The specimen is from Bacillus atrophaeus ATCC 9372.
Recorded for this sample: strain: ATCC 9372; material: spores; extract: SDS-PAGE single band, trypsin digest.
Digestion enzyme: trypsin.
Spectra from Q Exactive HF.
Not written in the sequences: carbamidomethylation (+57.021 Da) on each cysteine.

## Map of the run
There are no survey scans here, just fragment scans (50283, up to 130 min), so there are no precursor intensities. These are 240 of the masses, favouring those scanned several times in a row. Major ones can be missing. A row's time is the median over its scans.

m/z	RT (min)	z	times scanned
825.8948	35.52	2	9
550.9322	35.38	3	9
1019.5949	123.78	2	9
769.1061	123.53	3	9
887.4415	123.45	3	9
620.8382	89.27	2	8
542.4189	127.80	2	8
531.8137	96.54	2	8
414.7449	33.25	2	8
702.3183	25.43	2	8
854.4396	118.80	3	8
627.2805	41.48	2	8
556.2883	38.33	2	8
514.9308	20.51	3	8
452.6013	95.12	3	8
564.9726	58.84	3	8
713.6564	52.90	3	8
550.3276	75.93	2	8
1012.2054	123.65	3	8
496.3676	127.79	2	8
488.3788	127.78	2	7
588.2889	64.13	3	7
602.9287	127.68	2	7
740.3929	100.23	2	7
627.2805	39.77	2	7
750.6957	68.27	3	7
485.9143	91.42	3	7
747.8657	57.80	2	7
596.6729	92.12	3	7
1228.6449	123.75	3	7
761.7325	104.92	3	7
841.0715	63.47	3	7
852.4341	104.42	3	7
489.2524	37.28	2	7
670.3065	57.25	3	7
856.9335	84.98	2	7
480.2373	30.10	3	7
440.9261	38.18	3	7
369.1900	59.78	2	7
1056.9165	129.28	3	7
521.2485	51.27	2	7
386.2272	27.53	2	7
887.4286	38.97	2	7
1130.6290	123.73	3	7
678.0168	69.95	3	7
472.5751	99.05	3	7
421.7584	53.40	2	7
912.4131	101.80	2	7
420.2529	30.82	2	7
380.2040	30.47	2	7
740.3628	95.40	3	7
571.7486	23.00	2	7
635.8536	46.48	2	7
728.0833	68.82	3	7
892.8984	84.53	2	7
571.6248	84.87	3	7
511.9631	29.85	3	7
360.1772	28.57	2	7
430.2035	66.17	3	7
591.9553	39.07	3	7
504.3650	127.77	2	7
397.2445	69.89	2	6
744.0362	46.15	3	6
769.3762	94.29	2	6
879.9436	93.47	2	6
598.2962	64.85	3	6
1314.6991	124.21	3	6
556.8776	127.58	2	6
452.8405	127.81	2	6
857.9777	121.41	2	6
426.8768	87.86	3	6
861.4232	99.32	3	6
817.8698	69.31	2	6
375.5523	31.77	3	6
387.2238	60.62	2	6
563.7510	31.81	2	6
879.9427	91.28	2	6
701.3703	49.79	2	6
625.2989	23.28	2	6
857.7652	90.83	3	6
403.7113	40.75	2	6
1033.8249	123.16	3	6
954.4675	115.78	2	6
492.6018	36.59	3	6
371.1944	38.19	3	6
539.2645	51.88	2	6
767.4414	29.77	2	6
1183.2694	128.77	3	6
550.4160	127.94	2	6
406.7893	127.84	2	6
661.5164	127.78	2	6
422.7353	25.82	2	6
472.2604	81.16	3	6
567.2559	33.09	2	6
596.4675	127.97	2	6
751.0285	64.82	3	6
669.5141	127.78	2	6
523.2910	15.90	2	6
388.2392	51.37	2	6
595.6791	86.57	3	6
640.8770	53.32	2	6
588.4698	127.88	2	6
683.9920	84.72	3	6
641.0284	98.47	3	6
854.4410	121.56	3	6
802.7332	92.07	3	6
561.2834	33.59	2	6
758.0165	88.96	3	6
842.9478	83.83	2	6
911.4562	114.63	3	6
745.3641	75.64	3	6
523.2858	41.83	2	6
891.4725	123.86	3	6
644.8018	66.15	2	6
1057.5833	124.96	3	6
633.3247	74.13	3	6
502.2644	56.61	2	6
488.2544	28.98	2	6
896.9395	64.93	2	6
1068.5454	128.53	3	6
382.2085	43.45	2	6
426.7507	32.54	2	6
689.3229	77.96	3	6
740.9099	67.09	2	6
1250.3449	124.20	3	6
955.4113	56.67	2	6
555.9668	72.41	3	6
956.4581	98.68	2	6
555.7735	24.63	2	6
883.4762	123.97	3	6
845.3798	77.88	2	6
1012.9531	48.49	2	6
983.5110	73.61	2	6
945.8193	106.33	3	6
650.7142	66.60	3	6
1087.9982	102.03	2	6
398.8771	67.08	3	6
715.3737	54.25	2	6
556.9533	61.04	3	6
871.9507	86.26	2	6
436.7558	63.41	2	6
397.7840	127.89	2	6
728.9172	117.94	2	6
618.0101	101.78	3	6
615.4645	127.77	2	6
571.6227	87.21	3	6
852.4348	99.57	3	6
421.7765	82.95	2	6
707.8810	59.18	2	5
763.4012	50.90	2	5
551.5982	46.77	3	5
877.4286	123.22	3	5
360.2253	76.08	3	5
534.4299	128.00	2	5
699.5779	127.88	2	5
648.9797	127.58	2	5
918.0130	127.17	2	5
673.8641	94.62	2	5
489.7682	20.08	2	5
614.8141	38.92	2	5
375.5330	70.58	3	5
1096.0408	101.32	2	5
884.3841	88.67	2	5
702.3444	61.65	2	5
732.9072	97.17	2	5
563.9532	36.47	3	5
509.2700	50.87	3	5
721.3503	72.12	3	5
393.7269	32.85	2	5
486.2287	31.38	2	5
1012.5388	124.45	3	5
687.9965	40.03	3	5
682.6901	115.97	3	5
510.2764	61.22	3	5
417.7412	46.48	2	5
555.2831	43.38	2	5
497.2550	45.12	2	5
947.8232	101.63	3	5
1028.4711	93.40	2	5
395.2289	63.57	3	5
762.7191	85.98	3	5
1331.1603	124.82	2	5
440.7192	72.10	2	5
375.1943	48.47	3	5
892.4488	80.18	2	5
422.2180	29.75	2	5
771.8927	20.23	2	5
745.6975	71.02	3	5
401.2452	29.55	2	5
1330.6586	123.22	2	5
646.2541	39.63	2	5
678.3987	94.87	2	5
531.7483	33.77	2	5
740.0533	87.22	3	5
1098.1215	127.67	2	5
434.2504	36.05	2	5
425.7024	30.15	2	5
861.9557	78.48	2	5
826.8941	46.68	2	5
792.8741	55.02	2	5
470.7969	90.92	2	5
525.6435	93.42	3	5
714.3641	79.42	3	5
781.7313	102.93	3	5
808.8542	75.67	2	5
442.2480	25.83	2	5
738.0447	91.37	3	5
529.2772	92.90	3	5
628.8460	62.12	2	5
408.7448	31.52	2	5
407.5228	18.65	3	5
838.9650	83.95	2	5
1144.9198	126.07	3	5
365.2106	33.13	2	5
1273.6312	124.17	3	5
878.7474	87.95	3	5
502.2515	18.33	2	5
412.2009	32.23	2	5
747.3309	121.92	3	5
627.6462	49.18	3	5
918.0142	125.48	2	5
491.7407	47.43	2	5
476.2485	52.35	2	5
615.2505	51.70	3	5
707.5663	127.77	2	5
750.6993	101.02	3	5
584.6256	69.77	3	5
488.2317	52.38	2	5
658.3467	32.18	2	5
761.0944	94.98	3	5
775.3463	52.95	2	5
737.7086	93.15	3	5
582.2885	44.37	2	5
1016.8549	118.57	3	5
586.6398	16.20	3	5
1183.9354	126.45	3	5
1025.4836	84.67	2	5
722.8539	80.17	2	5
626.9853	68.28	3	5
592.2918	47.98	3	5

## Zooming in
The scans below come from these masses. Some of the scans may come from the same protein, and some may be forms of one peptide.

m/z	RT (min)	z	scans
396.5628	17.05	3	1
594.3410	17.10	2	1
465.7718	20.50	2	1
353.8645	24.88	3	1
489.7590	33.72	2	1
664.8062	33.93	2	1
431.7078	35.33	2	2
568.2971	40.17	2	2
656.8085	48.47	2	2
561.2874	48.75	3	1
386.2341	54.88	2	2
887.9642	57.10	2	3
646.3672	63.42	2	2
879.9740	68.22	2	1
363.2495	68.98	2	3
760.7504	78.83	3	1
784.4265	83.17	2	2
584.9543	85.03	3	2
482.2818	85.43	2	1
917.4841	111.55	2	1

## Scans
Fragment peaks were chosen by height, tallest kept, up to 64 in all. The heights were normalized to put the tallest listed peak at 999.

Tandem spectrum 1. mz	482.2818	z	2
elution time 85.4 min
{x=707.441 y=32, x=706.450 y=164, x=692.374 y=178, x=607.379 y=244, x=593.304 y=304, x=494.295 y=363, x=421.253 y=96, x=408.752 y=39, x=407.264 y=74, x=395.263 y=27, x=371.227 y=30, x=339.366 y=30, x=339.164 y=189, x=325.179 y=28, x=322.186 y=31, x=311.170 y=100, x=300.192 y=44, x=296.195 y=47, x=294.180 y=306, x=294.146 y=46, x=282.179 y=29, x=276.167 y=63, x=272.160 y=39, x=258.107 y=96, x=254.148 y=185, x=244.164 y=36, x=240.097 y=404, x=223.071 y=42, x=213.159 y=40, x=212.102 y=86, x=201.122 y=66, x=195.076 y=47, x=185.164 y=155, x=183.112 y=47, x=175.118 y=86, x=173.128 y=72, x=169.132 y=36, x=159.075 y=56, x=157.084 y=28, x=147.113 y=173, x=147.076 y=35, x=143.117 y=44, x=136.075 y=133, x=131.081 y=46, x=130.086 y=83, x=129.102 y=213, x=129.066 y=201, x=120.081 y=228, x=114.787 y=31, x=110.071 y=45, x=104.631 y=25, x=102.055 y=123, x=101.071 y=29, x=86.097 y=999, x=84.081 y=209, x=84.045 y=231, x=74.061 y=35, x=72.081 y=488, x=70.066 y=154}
Putative IDs:
1) EQVISIFK (fairly high, 90%)
Protein: DNA polymerase I (polA, A0ABN3ZCW4)
Peak identities: 72.08 [Imm-V], 84.05 [Imm-E-H2O], 84.08 [Imm-K-NH3], 86.10 [Imm-L/I], 101.07 [Imm-Q], 102.06 [a1], 120.08 [Imm-F], 129.10 [y1-H2O], 130.09 [y1-NH3], 147.11 [y1], 173.13 [int IS-CO], 183.11 [int IS-H2O], 185.16 [int VI-CO], 201.12 [int IS], 213.16 [int VI], 240.10 [b2-H2O], 258.11 [b2], 276.17 [y2-H2O], 282.18 [int VIS-H2O], 294.18 [y2], 300.19 [int VIS], 339.16 [b3-H2O], 407.26 [y3], 408.75 [y7-H2O++], 494.30 [y4], 607.38 [y5], 706.45 [y6]

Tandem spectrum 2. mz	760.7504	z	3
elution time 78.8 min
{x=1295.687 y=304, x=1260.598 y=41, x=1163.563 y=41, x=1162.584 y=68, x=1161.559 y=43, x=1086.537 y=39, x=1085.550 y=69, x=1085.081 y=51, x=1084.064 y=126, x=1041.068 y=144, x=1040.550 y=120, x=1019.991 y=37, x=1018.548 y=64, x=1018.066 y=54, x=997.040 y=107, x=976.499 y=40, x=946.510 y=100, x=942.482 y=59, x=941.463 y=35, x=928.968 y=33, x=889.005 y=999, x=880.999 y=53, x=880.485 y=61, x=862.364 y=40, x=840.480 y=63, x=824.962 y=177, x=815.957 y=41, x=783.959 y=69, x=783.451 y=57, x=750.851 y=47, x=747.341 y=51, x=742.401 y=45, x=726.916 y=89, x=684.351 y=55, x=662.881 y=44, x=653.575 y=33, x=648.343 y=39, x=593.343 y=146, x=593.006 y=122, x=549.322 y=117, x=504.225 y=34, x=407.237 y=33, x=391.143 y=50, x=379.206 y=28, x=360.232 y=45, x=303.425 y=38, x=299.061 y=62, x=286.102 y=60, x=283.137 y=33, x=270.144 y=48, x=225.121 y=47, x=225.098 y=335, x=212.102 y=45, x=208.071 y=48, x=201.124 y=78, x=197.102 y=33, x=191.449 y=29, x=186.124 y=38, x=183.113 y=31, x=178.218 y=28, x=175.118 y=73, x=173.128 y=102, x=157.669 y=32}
Putative IDs:
1) LSSTDPNLQNIPIRLEEGRK (high, 99%)
Protein: DNA polymerase I (polA, A0ABN3ZCW4)
Peak identities: 173.13 [a2], 183.11 [b2-H2O], 201.12 [b2], 212.10 [int PN], 270.14 [b3-H2O], 360.23 [y3], 391.14 [int SSTD], 504.23 [b5], 549.32 [y9++], 662.88 [y11++], 726.92 [y12++], 783.45 [y13++], 783.96 [y13++ isotope], 840.48 [y14++], 880.49 [y15-NH3++], 889.01 [y15++], 946.51 [y16++], 997.04 [y17++], 1040.55 [y18++], 1084.06 [y19++]

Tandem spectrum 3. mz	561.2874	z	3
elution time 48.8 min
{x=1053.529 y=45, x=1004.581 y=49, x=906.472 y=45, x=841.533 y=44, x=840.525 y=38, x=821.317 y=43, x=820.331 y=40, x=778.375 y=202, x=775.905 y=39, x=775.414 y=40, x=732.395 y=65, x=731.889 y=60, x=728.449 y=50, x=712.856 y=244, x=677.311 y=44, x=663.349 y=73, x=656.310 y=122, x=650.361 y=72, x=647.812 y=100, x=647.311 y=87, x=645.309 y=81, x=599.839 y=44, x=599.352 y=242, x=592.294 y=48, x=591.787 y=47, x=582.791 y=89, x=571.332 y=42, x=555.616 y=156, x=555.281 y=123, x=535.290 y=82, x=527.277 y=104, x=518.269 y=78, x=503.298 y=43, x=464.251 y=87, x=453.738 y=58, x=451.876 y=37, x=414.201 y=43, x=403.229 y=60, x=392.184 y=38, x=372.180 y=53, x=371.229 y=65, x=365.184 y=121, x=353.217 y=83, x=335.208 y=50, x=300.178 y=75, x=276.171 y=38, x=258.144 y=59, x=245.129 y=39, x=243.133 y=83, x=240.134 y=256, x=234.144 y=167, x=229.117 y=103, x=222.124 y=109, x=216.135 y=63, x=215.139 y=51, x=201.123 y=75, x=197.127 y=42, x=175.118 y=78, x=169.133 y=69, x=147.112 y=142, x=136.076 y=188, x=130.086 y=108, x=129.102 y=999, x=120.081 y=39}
Putative IDs:
1) EKLEEFKDQAVMSK (high, 99%)
Protein: DNA polymerase I (polA, A0ABN3ZCW4)
Peak identities: 120.08 [Imm-F], 129.10 [y1-H2O], 130.09 [y1-NH3], 147.11 [y1], 215.14 [int LE-CO], 216.14 [y2-H2O], 234.14 [y2], 240.13 [b2-H2O], 243.13 [int LE], 258.14 [b2], 276.17 [int FK], 353.22 [b3-H2O], 365.18 [y3], 371.23 [b3], 453.74 [y8++], 464.25 [y4], 518.27 [y5-NH3], 527.28 [y9++], 535.29 [y5], 555.28 [parent-H2O+++], 555.62 [parent-NH3+++], 582.79 [y10-H2O++], 591.79 [y10++], 592.29 [y10++ isotope], 647.31 [y11-H2O++], 647.81 [y11-H2O++ isotope], 656.31 [y11++], 663.35 [y6], 712.86 [y12++], 778.38 [y7], 906.47 [y8], 1053.53 [y9]

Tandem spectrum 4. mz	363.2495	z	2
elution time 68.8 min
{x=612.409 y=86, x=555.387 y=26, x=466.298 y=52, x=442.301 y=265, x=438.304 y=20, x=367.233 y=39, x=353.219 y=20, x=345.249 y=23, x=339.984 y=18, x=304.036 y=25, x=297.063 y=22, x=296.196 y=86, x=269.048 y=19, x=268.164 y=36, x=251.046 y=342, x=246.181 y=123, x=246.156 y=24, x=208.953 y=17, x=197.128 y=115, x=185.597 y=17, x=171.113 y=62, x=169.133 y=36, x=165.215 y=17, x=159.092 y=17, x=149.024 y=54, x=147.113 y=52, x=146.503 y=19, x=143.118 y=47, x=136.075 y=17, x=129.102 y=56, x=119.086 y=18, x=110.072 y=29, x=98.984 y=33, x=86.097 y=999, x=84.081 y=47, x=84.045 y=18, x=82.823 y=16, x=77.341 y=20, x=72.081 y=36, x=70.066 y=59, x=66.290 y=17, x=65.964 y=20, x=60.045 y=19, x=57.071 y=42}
Putative IDs:
1) LGLPVVK (high, 99%)
Protein: DNA polymerase I (polA, A0ABN3ZCW4)
Peak identities: 70.07 [Imm-P], 72.08 [Imm-V], 84.08 [Imm-K-NH3], 86.10 [Imm-L/I], 129.10 [y1-H2O], 143.12 [a2], 147.11 [y1], 169.13 [int PV-CO], 171.11 [b2], 197.13 [int PV], 246.18 [y2], 268.16 [int GLP], 296.20 [int PVV], 345.25 [y3], 367.23 [int GLPV], 442.30 [y4], 555.39 [y5], 612.41 [y6]

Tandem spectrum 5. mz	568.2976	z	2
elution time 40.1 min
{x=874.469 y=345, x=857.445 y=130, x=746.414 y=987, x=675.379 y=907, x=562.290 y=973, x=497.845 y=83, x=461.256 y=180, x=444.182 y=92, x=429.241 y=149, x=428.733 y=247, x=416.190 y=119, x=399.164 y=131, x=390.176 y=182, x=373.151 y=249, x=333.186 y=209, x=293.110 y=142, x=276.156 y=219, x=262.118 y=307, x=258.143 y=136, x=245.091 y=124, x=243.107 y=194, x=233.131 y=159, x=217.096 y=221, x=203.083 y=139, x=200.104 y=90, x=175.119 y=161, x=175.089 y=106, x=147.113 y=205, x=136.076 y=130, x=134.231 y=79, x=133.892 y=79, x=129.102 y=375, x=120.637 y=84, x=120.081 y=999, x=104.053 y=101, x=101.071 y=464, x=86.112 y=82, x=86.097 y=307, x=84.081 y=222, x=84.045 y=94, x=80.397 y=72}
Putative IDs:
1) FNQALTQTGR (high, 99%)
Protein: DNA polymerase I (polA, A0ABN3ZCW4)
Peak identities: 84.05 [Imm-Q-NH3], 86.10 [Imm-L/I], 101.07 [Imm-Q], 120.08 [Imm-F], 175.12 [y1], 200.10 [int QA], 243.11 [int NQ], 245.09 [b2-NH3], 262.12 [b2], 333.19 [y3], 373.15 [b3-NH3], 390.18 [b3], 428.73 [y8-H2O++], 444.18 [b4-NH3], 461.26 [y4], 562.29 [y5], 675.38 [y6], 746.41 [y7], 857.45 [y8-NH3], 874.47 [y8]

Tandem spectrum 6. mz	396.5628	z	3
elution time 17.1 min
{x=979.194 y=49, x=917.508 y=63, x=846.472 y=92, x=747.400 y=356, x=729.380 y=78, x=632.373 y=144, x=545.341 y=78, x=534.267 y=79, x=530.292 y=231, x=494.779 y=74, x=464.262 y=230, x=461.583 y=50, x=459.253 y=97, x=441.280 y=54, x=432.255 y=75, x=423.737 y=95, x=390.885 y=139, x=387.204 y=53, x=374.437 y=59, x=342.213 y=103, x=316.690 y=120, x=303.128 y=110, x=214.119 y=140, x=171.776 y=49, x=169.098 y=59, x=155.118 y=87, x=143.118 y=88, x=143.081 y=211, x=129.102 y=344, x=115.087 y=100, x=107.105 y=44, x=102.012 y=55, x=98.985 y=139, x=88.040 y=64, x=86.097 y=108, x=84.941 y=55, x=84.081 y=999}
Putative IDs:
1) KAAAVDSLREK (high, 99%)
Protein: DNA polymerase I (polA, A0ABN3ZCW4)
Peak identities: 84.08 [Imm-K-NH3], 86.10 [Imm-L/I], 88.04 [Imm-D], 129.10 [y1-H2O], 214.12 [int AAA], 316.69 [y5++], 342.21 [b4], 390.89 [parent-NH3+++], 423.74 [y7++], 432.26 [y3], 441.28 [b5], 459.25 [y8++], 494.78 [y9++], 530.29 [y10++], 545.34 [y4], 632.37 [y5], 729.38 [y6-H2O], 747.40 [y6], 846.47 [y7], 917.51 [y8]

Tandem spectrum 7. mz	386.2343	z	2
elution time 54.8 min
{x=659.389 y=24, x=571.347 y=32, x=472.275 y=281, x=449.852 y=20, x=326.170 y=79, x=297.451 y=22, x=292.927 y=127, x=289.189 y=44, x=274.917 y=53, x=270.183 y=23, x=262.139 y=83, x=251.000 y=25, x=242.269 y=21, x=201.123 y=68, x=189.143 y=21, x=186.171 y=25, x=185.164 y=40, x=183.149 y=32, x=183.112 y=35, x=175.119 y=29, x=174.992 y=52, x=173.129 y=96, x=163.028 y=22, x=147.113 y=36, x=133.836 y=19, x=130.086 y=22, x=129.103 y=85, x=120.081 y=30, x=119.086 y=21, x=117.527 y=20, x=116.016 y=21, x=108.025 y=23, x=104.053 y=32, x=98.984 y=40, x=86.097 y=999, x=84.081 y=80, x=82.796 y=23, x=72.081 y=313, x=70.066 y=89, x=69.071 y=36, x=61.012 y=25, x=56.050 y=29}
Putative IDs:
1) ISVPLDK (fairly high, 95%)
Protein: Peptidyl-prolyl cis-trans isomerase (BATR1942_05185, A0ABM5LW02)
Peak identities: 70.07 [Imm-P], 72.08 [Imm-V], 84.08 [Imm-K-NH3], 86.10 [Imm-L/I], 129.10 [y1-H2O], 130.09 [y1-NH3], 147.11 [y1], 173.13 [a2], 183.11 [b2-H2O], 201.12 [b2], 262.14 [y2], 326.17 [int PLD], 472.28 [y4], 571.35 [y5]

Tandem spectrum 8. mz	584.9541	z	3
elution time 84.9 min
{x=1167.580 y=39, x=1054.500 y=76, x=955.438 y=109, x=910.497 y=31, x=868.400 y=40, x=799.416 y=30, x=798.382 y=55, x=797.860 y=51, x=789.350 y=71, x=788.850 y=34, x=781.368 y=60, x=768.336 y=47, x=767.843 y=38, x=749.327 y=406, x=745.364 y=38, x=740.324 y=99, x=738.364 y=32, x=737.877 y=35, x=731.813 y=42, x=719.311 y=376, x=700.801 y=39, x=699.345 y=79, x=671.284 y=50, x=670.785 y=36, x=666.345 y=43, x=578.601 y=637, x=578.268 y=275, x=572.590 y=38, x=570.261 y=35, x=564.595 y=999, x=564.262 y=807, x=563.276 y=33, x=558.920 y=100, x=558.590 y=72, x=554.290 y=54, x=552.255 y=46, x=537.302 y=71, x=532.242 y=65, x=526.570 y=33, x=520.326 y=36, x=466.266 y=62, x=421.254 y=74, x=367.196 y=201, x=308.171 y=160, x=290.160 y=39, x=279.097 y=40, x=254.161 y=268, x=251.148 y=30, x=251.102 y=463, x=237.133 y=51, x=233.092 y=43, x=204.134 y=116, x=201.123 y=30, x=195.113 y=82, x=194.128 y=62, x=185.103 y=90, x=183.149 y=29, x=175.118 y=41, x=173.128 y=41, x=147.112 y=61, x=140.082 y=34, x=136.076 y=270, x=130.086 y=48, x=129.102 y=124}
Putative IDs:
1) DYGLHIVSSDEAVYGK (high, 99%)
Protein: DNA polymerase I (polA, A0ABN3ZCW4)
Peak identities: 129.10 [y1-H2O], 130.09 [y1-NH3], 136.08 [Imm-Y], 147.11 [y1], 204.13 [y2], 251.10 [a2], 279.10 [b2], 308.17 [int GLH], 367.20 [y3], 421.25 [int GLHI], 466.27 [y4], 537.30 [y5], 666.35 [y6], 699.35 [b6], 737.88 [y14++], 781.37 [y7], 868.40 [y8], 955.44 [y9], 1054.50 [y10], 1167.58 [y11]

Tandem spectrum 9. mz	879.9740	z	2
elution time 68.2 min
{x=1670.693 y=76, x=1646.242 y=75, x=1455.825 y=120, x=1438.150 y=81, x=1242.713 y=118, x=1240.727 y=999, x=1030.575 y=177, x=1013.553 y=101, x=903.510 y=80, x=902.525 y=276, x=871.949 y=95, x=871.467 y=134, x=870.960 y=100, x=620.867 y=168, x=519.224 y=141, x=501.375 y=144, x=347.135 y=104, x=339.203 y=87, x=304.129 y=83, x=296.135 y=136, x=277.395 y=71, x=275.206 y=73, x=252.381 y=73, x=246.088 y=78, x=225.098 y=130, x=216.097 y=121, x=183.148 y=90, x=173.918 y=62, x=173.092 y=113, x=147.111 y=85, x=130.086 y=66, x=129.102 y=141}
Putative IDs:
1) TAMNTPIQGSAADIIKK (high, 99%)
Protein: DNA polymerase I (polA, A0ABN3ZCW4)
Peak identities: 129.10 [y1-H2O], 130.09 [y1-NH3], 147.11 [y1], 173.09 [b2], 216.10 [int NT], 246.09 [int MN], 275.21 [y2], 304.13 [b3], 339.20 [int PIQ], 347.14 [int MNT], 501.38 [y4], 519.22 [b5], 620.87 [y12++], 870.96 [parent-H2O++], 871.47 [parent-NH3++], 902.53 [y9], 1013.55 [y10-NH3], 1030.58 [y10], 1240.73 [y12], 1455.83 [y14]

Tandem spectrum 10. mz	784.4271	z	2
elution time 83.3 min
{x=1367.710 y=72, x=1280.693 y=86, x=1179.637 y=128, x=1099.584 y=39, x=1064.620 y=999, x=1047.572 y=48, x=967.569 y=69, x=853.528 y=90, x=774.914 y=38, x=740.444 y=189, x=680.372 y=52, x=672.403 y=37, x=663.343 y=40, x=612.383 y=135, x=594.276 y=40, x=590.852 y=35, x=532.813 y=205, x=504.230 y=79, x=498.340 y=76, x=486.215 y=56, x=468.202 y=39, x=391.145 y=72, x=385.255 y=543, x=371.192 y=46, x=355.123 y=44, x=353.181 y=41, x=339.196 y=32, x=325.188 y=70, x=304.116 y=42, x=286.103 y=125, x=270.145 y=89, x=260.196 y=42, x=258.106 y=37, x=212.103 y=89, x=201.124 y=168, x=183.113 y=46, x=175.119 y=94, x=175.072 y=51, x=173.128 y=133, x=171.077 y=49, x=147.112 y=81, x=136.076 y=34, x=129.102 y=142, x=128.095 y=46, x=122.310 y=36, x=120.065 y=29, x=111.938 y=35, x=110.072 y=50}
Relative to scan 2, the neutral mass is about 712.39 Da lighter. Recurring here: scan 2's b2 and b5. Shifted by that mass, divided by the ion's charge: scan 2's y15++ to 532.81 (y9++ here).
Putative IDs:
1) LSSTDPNLQNIPIR (high, 99%)
Protein: DNA polymerase I (polA, A0ABN3ZCW4)
Peak identities: 173.13 [a2], 175.07 [int SS], 175.12 [y1], 183.11 [b2-H2O], 201.12 [b2], 212.10 [int PN], 270.15 [b3-H2O], 286.10 [int STD-H2O], 304.12 [int STD], 325.19 [int PNL], 371.19 [b4-H2O], 385.26 [y3], 391.15 [int SSTD], 486.22 [b5-H2O], 498.34 [y4], 504.23 [b5], 532.81 [y9++], 612.38 [y5], 680.37 [int PNLQNI], 740.44 [y6], 853.53 [y7], 967.57 [y8], 1064.62 [y9], 1179.64 [y10], 1280.69 [y11], 1367.71 [y12]

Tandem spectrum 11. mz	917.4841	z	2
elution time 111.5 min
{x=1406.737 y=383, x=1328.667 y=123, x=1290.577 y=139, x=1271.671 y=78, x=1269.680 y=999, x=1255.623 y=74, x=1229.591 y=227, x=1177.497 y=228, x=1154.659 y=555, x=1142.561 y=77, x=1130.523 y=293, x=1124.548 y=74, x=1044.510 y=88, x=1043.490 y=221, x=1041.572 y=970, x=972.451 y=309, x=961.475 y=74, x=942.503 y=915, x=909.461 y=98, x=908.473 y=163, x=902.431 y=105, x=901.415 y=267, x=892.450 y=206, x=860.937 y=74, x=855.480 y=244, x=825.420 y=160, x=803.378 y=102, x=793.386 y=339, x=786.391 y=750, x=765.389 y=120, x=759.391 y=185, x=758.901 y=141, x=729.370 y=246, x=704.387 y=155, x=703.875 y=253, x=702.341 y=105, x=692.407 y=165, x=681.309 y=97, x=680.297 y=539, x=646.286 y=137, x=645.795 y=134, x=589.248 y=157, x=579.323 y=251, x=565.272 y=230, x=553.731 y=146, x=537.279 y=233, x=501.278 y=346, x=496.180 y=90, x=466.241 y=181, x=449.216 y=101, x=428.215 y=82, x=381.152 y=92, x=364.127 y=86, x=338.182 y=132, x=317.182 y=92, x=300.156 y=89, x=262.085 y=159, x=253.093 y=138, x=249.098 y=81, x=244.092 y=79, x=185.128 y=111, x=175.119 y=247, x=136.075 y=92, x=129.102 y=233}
Putative IDs:
1) LADQHDIVSYILQYR (fairly high, 90%)
Protein: DNA polymerase I (polA, A0ABN3ZCW4)
Peak identities: 136.08 [Imm-Y], 175.12 [y1], 185.13 [b2], 244.09 [int DQ], 253.09 [int HD], 300.16 [b3], 338.18 [y2], 381.15 [int DQH], 428.22 [b4], 449.22 [y3-NH3], 466.24 [y3], 496.18 [int DQHD], 537.28 [a5], 565.27 [b5], 579.32 [y4], 680.30 [b6], 692.41 [y5], 703.88 [y11++], 758.90 [y12-H2O++], 759.39 [y12-NH3++], 765.39 [a7], 793.39 [b7], 825.42 [y13++], 855.48 [y6], 860.94 [y14++], 892.45 [b8], 908.47 [parent-H2O++], 942.50 [y7], 961.48 [b9-H2O], 1041.57 [y8], 1124.55 [b10-H2O], 1142.56 [b10], 1154.66 [y9], 1255.62 [b11], 1269.68 [y10], 1406.74 [y11]

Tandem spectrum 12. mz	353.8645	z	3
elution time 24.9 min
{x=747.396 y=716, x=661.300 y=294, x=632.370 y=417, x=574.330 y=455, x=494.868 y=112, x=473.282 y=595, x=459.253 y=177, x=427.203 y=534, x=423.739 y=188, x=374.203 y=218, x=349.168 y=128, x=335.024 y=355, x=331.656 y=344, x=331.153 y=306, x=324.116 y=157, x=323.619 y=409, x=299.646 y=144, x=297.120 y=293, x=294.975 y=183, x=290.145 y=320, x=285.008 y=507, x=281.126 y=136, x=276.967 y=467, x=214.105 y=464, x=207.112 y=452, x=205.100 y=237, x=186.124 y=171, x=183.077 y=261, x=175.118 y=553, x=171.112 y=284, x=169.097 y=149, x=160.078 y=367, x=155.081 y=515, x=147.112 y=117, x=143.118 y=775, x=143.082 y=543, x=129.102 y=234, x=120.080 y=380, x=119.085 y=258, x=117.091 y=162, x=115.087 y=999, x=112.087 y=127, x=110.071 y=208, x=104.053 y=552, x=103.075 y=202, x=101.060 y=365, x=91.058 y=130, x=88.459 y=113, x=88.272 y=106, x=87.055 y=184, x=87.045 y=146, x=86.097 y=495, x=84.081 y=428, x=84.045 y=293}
Against scan 6, this peptide measures about 128.09 Da lighter. The peaks in common include that scan's y5, y6, y7++ and y8++.
Putative IDs:
1) AAAVDSLREK (high, 99%)
Protein: DNA polymerase I (polA, A0ABN3ZCW4)
Peak identities: 84.05 [Imm-E-H2O], 84.08 [Imm-K-NH3], 86.10 [Imm-L/I], 112.09 [Imm-R-NH3], 115.09 [a2], 129.10 [y1-H2O], 143.08 [b2], 147.11 [y1], 186.12 [a3], 374.20 [y6++], 423.74 [y7++], 459.25 [y8++], 632.37 [y5], 747.40 [y6]

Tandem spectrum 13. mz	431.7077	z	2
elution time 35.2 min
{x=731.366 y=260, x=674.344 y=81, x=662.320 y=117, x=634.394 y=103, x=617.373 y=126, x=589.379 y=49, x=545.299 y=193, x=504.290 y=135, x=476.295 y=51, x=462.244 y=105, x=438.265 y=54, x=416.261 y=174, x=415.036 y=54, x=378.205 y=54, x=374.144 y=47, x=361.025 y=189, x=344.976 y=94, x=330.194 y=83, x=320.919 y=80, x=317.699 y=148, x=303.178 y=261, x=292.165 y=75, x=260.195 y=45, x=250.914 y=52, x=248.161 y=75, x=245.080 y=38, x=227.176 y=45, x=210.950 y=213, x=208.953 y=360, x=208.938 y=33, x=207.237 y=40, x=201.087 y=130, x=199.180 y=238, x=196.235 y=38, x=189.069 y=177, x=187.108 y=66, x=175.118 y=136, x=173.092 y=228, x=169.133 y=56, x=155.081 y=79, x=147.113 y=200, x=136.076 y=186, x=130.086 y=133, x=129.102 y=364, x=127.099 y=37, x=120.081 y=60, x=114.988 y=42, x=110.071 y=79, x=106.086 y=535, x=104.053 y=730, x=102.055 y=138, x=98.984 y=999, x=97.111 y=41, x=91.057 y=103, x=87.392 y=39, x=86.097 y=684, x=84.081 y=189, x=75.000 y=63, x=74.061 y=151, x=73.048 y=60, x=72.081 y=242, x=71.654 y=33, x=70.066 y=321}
Putative IDs:
1) MGEELGAR (high, 99%)
Protein: DNA polymerase I (polA, A0ABN3ZCW4)
Peak identities: 86.10 [Imm-L/I], 102.06 [Imm-E], 104.05 [Imm-M], 175.12 [y1], 189.07 [b2], 303.18 [y3], 416.26 [y4], 545.30 [y5], 674.34 [y6], 731.37 [y7]

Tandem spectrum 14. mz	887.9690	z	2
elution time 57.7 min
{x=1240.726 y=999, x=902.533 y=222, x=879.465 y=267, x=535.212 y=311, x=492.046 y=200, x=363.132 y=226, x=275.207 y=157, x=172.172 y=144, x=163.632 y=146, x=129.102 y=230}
Against scan 9, the neutral mass is about 15.99 Da heavier. Shared peaks include scan 9's y2, y9 and y12. Shifted by that mass: that scan's b5 to 535.21.
Putative IDs:
1) TAM(+15.99)NTPIQGSAADIIKK (low, 60%)
Protein: DNA polymerase I (polA, A0ABN3ZCW4), if the peptide is right
Peak identities: 129.10 [y1-H2O], 275.21 [y2], 363.13 [int M(+15.99)NT], 535.21 [b5], 879.47 [parent-NH3++], 902.53 [y9], 1240.73 [y12]

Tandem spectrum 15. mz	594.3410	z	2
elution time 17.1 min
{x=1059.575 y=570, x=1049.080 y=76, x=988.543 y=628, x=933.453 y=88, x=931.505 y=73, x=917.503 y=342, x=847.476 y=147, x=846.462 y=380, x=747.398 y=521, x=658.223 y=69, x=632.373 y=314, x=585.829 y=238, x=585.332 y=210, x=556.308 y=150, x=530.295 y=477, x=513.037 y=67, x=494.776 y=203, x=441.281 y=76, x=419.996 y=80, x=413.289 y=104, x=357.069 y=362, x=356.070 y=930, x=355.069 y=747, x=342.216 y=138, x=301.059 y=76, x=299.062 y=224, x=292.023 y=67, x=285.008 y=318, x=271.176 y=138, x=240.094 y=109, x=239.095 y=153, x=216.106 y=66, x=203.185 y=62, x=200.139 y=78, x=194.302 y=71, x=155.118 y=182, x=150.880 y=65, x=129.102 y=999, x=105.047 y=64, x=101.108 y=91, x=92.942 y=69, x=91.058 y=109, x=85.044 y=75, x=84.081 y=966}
The same neutral mass as scan 6, in a different charge state and at about the same time. The peaks in common include scan 6's b4, b5, y5, y6, y7, y8, y9++ and y10++.
Putative IDs:
1) KAAAVDSLREK (high, 99%)
Protein: DNA polymerase I (polA, A0ABN3ZCW4)
Peak identities: 84.08 [Imm-K-NH3], 101.11 [a1], 129.10 [y1-H2O], 200.14 [b2], 271.18 [b3], 342.22 [b4], 413.29 [a5], 441.28 [b5], 494.78 [y9++], 530.30 [y10++], 556.31 [b6], 585.33 [parent-H2O++], 585.83 [parent-NH3++], 632.37 [y5], 747.40 [y6], 846.46 [y7], 917.50 [y8], 988.54 [y9], 1059.58 [y10]

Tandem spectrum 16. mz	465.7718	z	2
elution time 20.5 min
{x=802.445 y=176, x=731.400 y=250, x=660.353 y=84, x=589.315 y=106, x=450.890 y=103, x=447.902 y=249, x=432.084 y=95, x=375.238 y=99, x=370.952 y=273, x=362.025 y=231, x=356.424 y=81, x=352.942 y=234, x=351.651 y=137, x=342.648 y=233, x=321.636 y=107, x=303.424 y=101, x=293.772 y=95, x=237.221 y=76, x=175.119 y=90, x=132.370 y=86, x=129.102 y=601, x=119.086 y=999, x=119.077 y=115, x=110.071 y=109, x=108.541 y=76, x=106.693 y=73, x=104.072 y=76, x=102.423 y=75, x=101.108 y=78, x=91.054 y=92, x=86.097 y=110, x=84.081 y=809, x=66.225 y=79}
Relative to scan 15, this peptide measures about 257.14 Da lighter. Moved by the same mass: that scan's y5 to 375.24 (y3 here), y9 to 731.40 (y7 here), y10 to 802.45 (y8 here).
Putative IDs:
1) KAAAVDSLR (fairly high, 90%)
Protein: DNA polymerase I (polA, A0ABN3ZCW4)
Peak identities: 84.08 [Imm-K-NH3], 86.10 [Imm-L/I], 101.11 [a1], 175.12 [y1], 375.24 [y3], 731.40 [y7], 802.45 [y8]

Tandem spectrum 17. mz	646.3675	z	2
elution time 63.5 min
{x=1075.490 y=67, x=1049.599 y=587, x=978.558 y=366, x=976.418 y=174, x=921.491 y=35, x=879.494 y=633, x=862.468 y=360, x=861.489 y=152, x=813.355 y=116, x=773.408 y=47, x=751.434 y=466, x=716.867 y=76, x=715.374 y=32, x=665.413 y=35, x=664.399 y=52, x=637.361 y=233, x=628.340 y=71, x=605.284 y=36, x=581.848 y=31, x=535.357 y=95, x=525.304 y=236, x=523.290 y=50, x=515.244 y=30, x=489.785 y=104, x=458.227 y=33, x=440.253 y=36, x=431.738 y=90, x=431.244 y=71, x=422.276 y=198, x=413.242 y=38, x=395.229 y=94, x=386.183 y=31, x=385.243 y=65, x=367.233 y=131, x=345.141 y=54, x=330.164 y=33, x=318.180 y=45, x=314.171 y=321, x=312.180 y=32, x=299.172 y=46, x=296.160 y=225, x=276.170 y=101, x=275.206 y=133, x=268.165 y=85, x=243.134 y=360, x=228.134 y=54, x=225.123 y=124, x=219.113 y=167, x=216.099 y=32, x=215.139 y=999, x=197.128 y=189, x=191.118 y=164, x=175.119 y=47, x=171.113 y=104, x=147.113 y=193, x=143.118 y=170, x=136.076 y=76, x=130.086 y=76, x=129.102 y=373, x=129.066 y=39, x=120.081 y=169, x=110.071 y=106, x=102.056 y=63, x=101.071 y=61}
Putative IDs:
1) EIAVQSEIFKK (high, 99%)
Protein: DNA polymerase I (polA, A0ABN3ZCW4)
Peak identities: 101.07 [Imm-Q], 102.06 [a1], 120.08 [Imm-F], 129.10 [y1-H2O], 130.09 [y1-NH3], 143.12 [int AV-CO], 147.11 [y1], 171.11 [int AV], 215.14 [a2], 216.10 [int QS], 225.12 [b2-H2O], 228.13 [int VQ], 243.13 [b2], 275.21 [y2], 276.17 [int FK], 296.16 [b3-H2O], 299.17 [int AVQ], 314.17 [b3], 330.16 [int SEI], 345.14 [int QSE], 385.24 [a4], 395.23 [b4-H2O], 413.24 [b4], 422.28 [y3], 431.24 [y7-H2O++], 431.74 [y7-NH3++], 440.25 [y7++], 458.23 [int QSEI], 489.79 [y8++], 523.29 [b5-H2O], 525.30 [y9++], 535.36 [y4], 581.85 [y10++], 628.34 [b6], 637.36 [parent-H2O++], 664.40 [y5], 751.43 [y6], 861.49 [y7-H2O], 862.47 [y7-NH3], 879.49 [y7], 978.56 [y8], 1049.60 [y9]

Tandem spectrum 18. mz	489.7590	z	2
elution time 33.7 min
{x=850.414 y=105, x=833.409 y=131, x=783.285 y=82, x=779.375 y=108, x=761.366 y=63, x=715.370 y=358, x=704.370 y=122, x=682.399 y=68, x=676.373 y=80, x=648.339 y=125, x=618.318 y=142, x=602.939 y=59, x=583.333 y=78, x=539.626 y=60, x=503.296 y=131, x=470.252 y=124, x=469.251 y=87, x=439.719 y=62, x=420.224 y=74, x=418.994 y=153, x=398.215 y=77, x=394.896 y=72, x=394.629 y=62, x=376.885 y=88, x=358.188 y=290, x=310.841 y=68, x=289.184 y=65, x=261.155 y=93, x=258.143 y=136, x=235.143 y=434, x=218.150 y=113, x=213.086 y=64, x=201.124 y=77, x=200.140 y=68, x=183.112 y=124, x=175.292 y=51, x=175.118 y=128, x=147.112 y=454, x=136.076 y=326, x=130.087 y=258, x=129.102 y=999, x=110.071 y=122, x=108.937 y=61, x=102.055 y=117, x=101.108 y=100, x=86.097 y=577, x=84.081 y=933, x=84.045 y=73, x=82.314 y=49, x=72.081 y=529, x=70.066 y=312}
Putative IDs:
1) KAMIDMAAK (high, 99%)
Protein: DNA polymerase I (polA, A0ABN3ZCW4)
Peak identities: 84.08 [Imm-K-NH3], 86.10 [Imm-L/I], 101.11 [a1], 129.10 [y1-H2O], 130.09 [y1-NH3], 147.11 [y1], 183.11 [b2-NH3], 200.14 [b2], 201.12 [y2-NH3], 218.15 [y2], 289.18 [y3], 420.22 [y4], 648.34 [y6], 761.37 [b7], 779.38 [y7], 850.41 [y8]

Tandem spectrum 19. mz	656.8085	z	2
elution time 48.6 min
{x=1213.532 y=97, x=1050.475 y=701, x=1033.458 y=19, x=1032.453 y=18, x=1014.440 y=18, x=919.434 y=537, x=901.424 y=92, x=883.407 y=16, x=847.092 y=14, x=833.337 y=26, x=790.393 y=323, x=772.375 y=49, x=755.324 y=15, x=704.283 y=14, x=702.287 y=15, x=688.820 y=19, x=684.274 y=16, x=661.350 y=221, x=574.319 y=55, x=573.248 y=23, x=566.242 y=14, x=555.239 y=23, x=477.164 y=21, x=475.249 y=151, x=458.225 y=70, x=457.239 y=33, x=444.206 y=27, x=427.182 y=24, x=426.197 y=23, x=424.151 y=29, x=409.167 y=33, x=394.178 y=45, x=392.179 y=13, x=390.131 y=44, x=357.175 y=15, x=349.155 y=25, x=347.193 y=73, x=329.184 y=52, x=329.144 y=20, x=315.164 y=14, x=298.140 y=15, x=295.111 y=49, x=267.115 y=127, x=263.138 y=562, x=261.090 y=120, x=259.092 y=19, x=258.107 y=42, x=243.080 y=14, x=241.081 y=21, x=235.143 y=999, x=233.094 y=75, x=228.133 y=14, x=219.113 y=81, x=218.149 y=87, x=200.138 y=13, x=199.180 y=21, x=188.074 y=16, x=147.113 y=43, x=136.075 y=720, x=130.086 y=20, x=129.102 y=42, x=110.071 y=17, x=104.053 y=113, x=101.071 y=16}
Putative IDs:
1) VYMEESVQEAK (high, 99%)
Protein: DNA polymerase I (polA, A0ABN3ZCW4)
Peak identities: 101.07 [Imm-Q], 104.05 [Imm-M], 129.10 [y1-H2O], 130.09 [y1-NH3], 136.08 [Imm-Y], 147.11 [y1], 200.14 [y2-H2O], 218.15 [y2], 228.13 [int VQ], 233.09 [int ME-CO], 235.14 [a2], 241.08 [int EE-H2O], 243.08 [int ME-H2O], 258.11 [int QE], 259.09 [int EE], 261.09 [int ME], 263.14 [b2], 267.12 [int YM-CO], 295.11 [int YM], 315.16 [int SVQ], 329.14 [int QEA], 329.18 [y3-H2O], 347.19 [y3], 357.18 [int VQE], 390.13 [int MEE], 394.18 [b3], 424.15 [int YME], 444.21 [int ESVQ], 457.24 [y4-H2O], 458.23 [y4-NH3], 475.25 [y4], 477.16 [int MEES], 574.32 [y5], 661.35 [y6], 772.38 [y7-H2O], 790.39 [y7], 901.42 [y8-H2O], 919.43 [y8], 1050.48 [y9], 1213.53 [y10]

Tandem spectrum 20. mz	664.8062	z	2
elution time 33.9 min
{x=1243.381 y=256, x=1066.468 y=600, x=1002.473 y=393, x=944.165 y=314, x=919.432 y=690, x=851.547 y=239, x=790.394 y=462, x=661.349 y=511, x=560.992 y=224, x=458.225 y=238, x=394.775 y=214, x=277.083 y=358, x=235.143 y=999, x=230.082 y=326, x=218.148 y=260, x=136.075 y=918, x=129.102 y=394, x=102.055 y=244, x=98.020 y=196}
Against scan 19, this peptide measures about 16.00 Da heavier. Recurring here: that scan's y2, y6, y7 and y8. Shifted by that mass: that scan's y9 to 1066.47.
Putative IDs:
1) VYM(+15.99)EESVQEAK (high, 99%)
Protein: DNA polymerase I (polA, A0ABN3ZCW4)
Peak identities: 102.06 [Imm-E], 129.10 [y1-H2O], 136.08 [Imm-Y], 218.15 [y2], 235.14 [a2], 277.08 [int M(+15.99)E], 458.23 [y4-NH3], 661.35 [y6], 790.39 [y7], 919.43 [y8], 1002.47 [y9-CH4SO], 1066.47 [y9]

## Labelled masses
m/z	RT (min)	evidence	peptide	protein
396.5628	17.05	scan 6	KAAAVDSLREK	polA
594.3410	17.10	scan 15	KAAAVDSLREK	polA
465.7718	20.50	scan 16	KAAAVDSLR	polA
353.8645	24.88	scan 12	AAAVDSLREK	polA
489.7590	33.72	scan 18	KAMIDMAAK	polA
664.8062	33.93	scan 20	VYM(+15.99)EESVQEAK	polA
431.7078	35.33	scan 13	MGEELGAR	polA
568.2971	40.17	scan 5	FNQALTQTGR	polA
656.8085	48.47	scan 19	VYMEESVQEAK	polA
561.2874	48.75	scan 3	EKLEEFKDQAVMSK	polA
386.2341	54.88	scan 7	ISVPLDK	Peptidyl-prolyl cis-trans isomerase (A0ABM5LW02)
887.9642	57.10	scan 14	TAM(+15.99)NTPIQGSAADIIKK (uncertain)	polA, if the peptide is right
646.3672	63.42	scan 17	EIAVQSEIFKK	polA
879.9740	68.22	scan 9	TAMNTPIQGSAADIIKK	polA
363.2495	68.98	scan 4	LGLPVVK	polA
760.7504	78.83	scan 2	LSSTDPNLQNIPIRLEEGRK	polA
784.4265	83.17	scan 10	LSSTDPNLQNIPIR	polA
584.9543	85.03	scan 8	DYGLHIVSSDEAVYGK	polA
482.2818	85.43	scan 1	EQVISIFK	polA
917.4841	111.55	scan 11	LADQHDIVSYILQYR	polA

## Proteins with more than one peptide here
- Scans 1, 2, 3, 4, 5, 6, 8, 9, 10, 11, 12, 13, 15, 16, 17, 18, 19 and 20: 16 peptides of DNA polymerase I (polA, A0ABN3ZCW4). These scans cover residues 230-243, 269-276, 353-363, 420-435, 454-464, 507-514, 546-552, 568-582, 610-639, 752-762 and 794-818 of its 880 residues. Scan 14 may belong here too.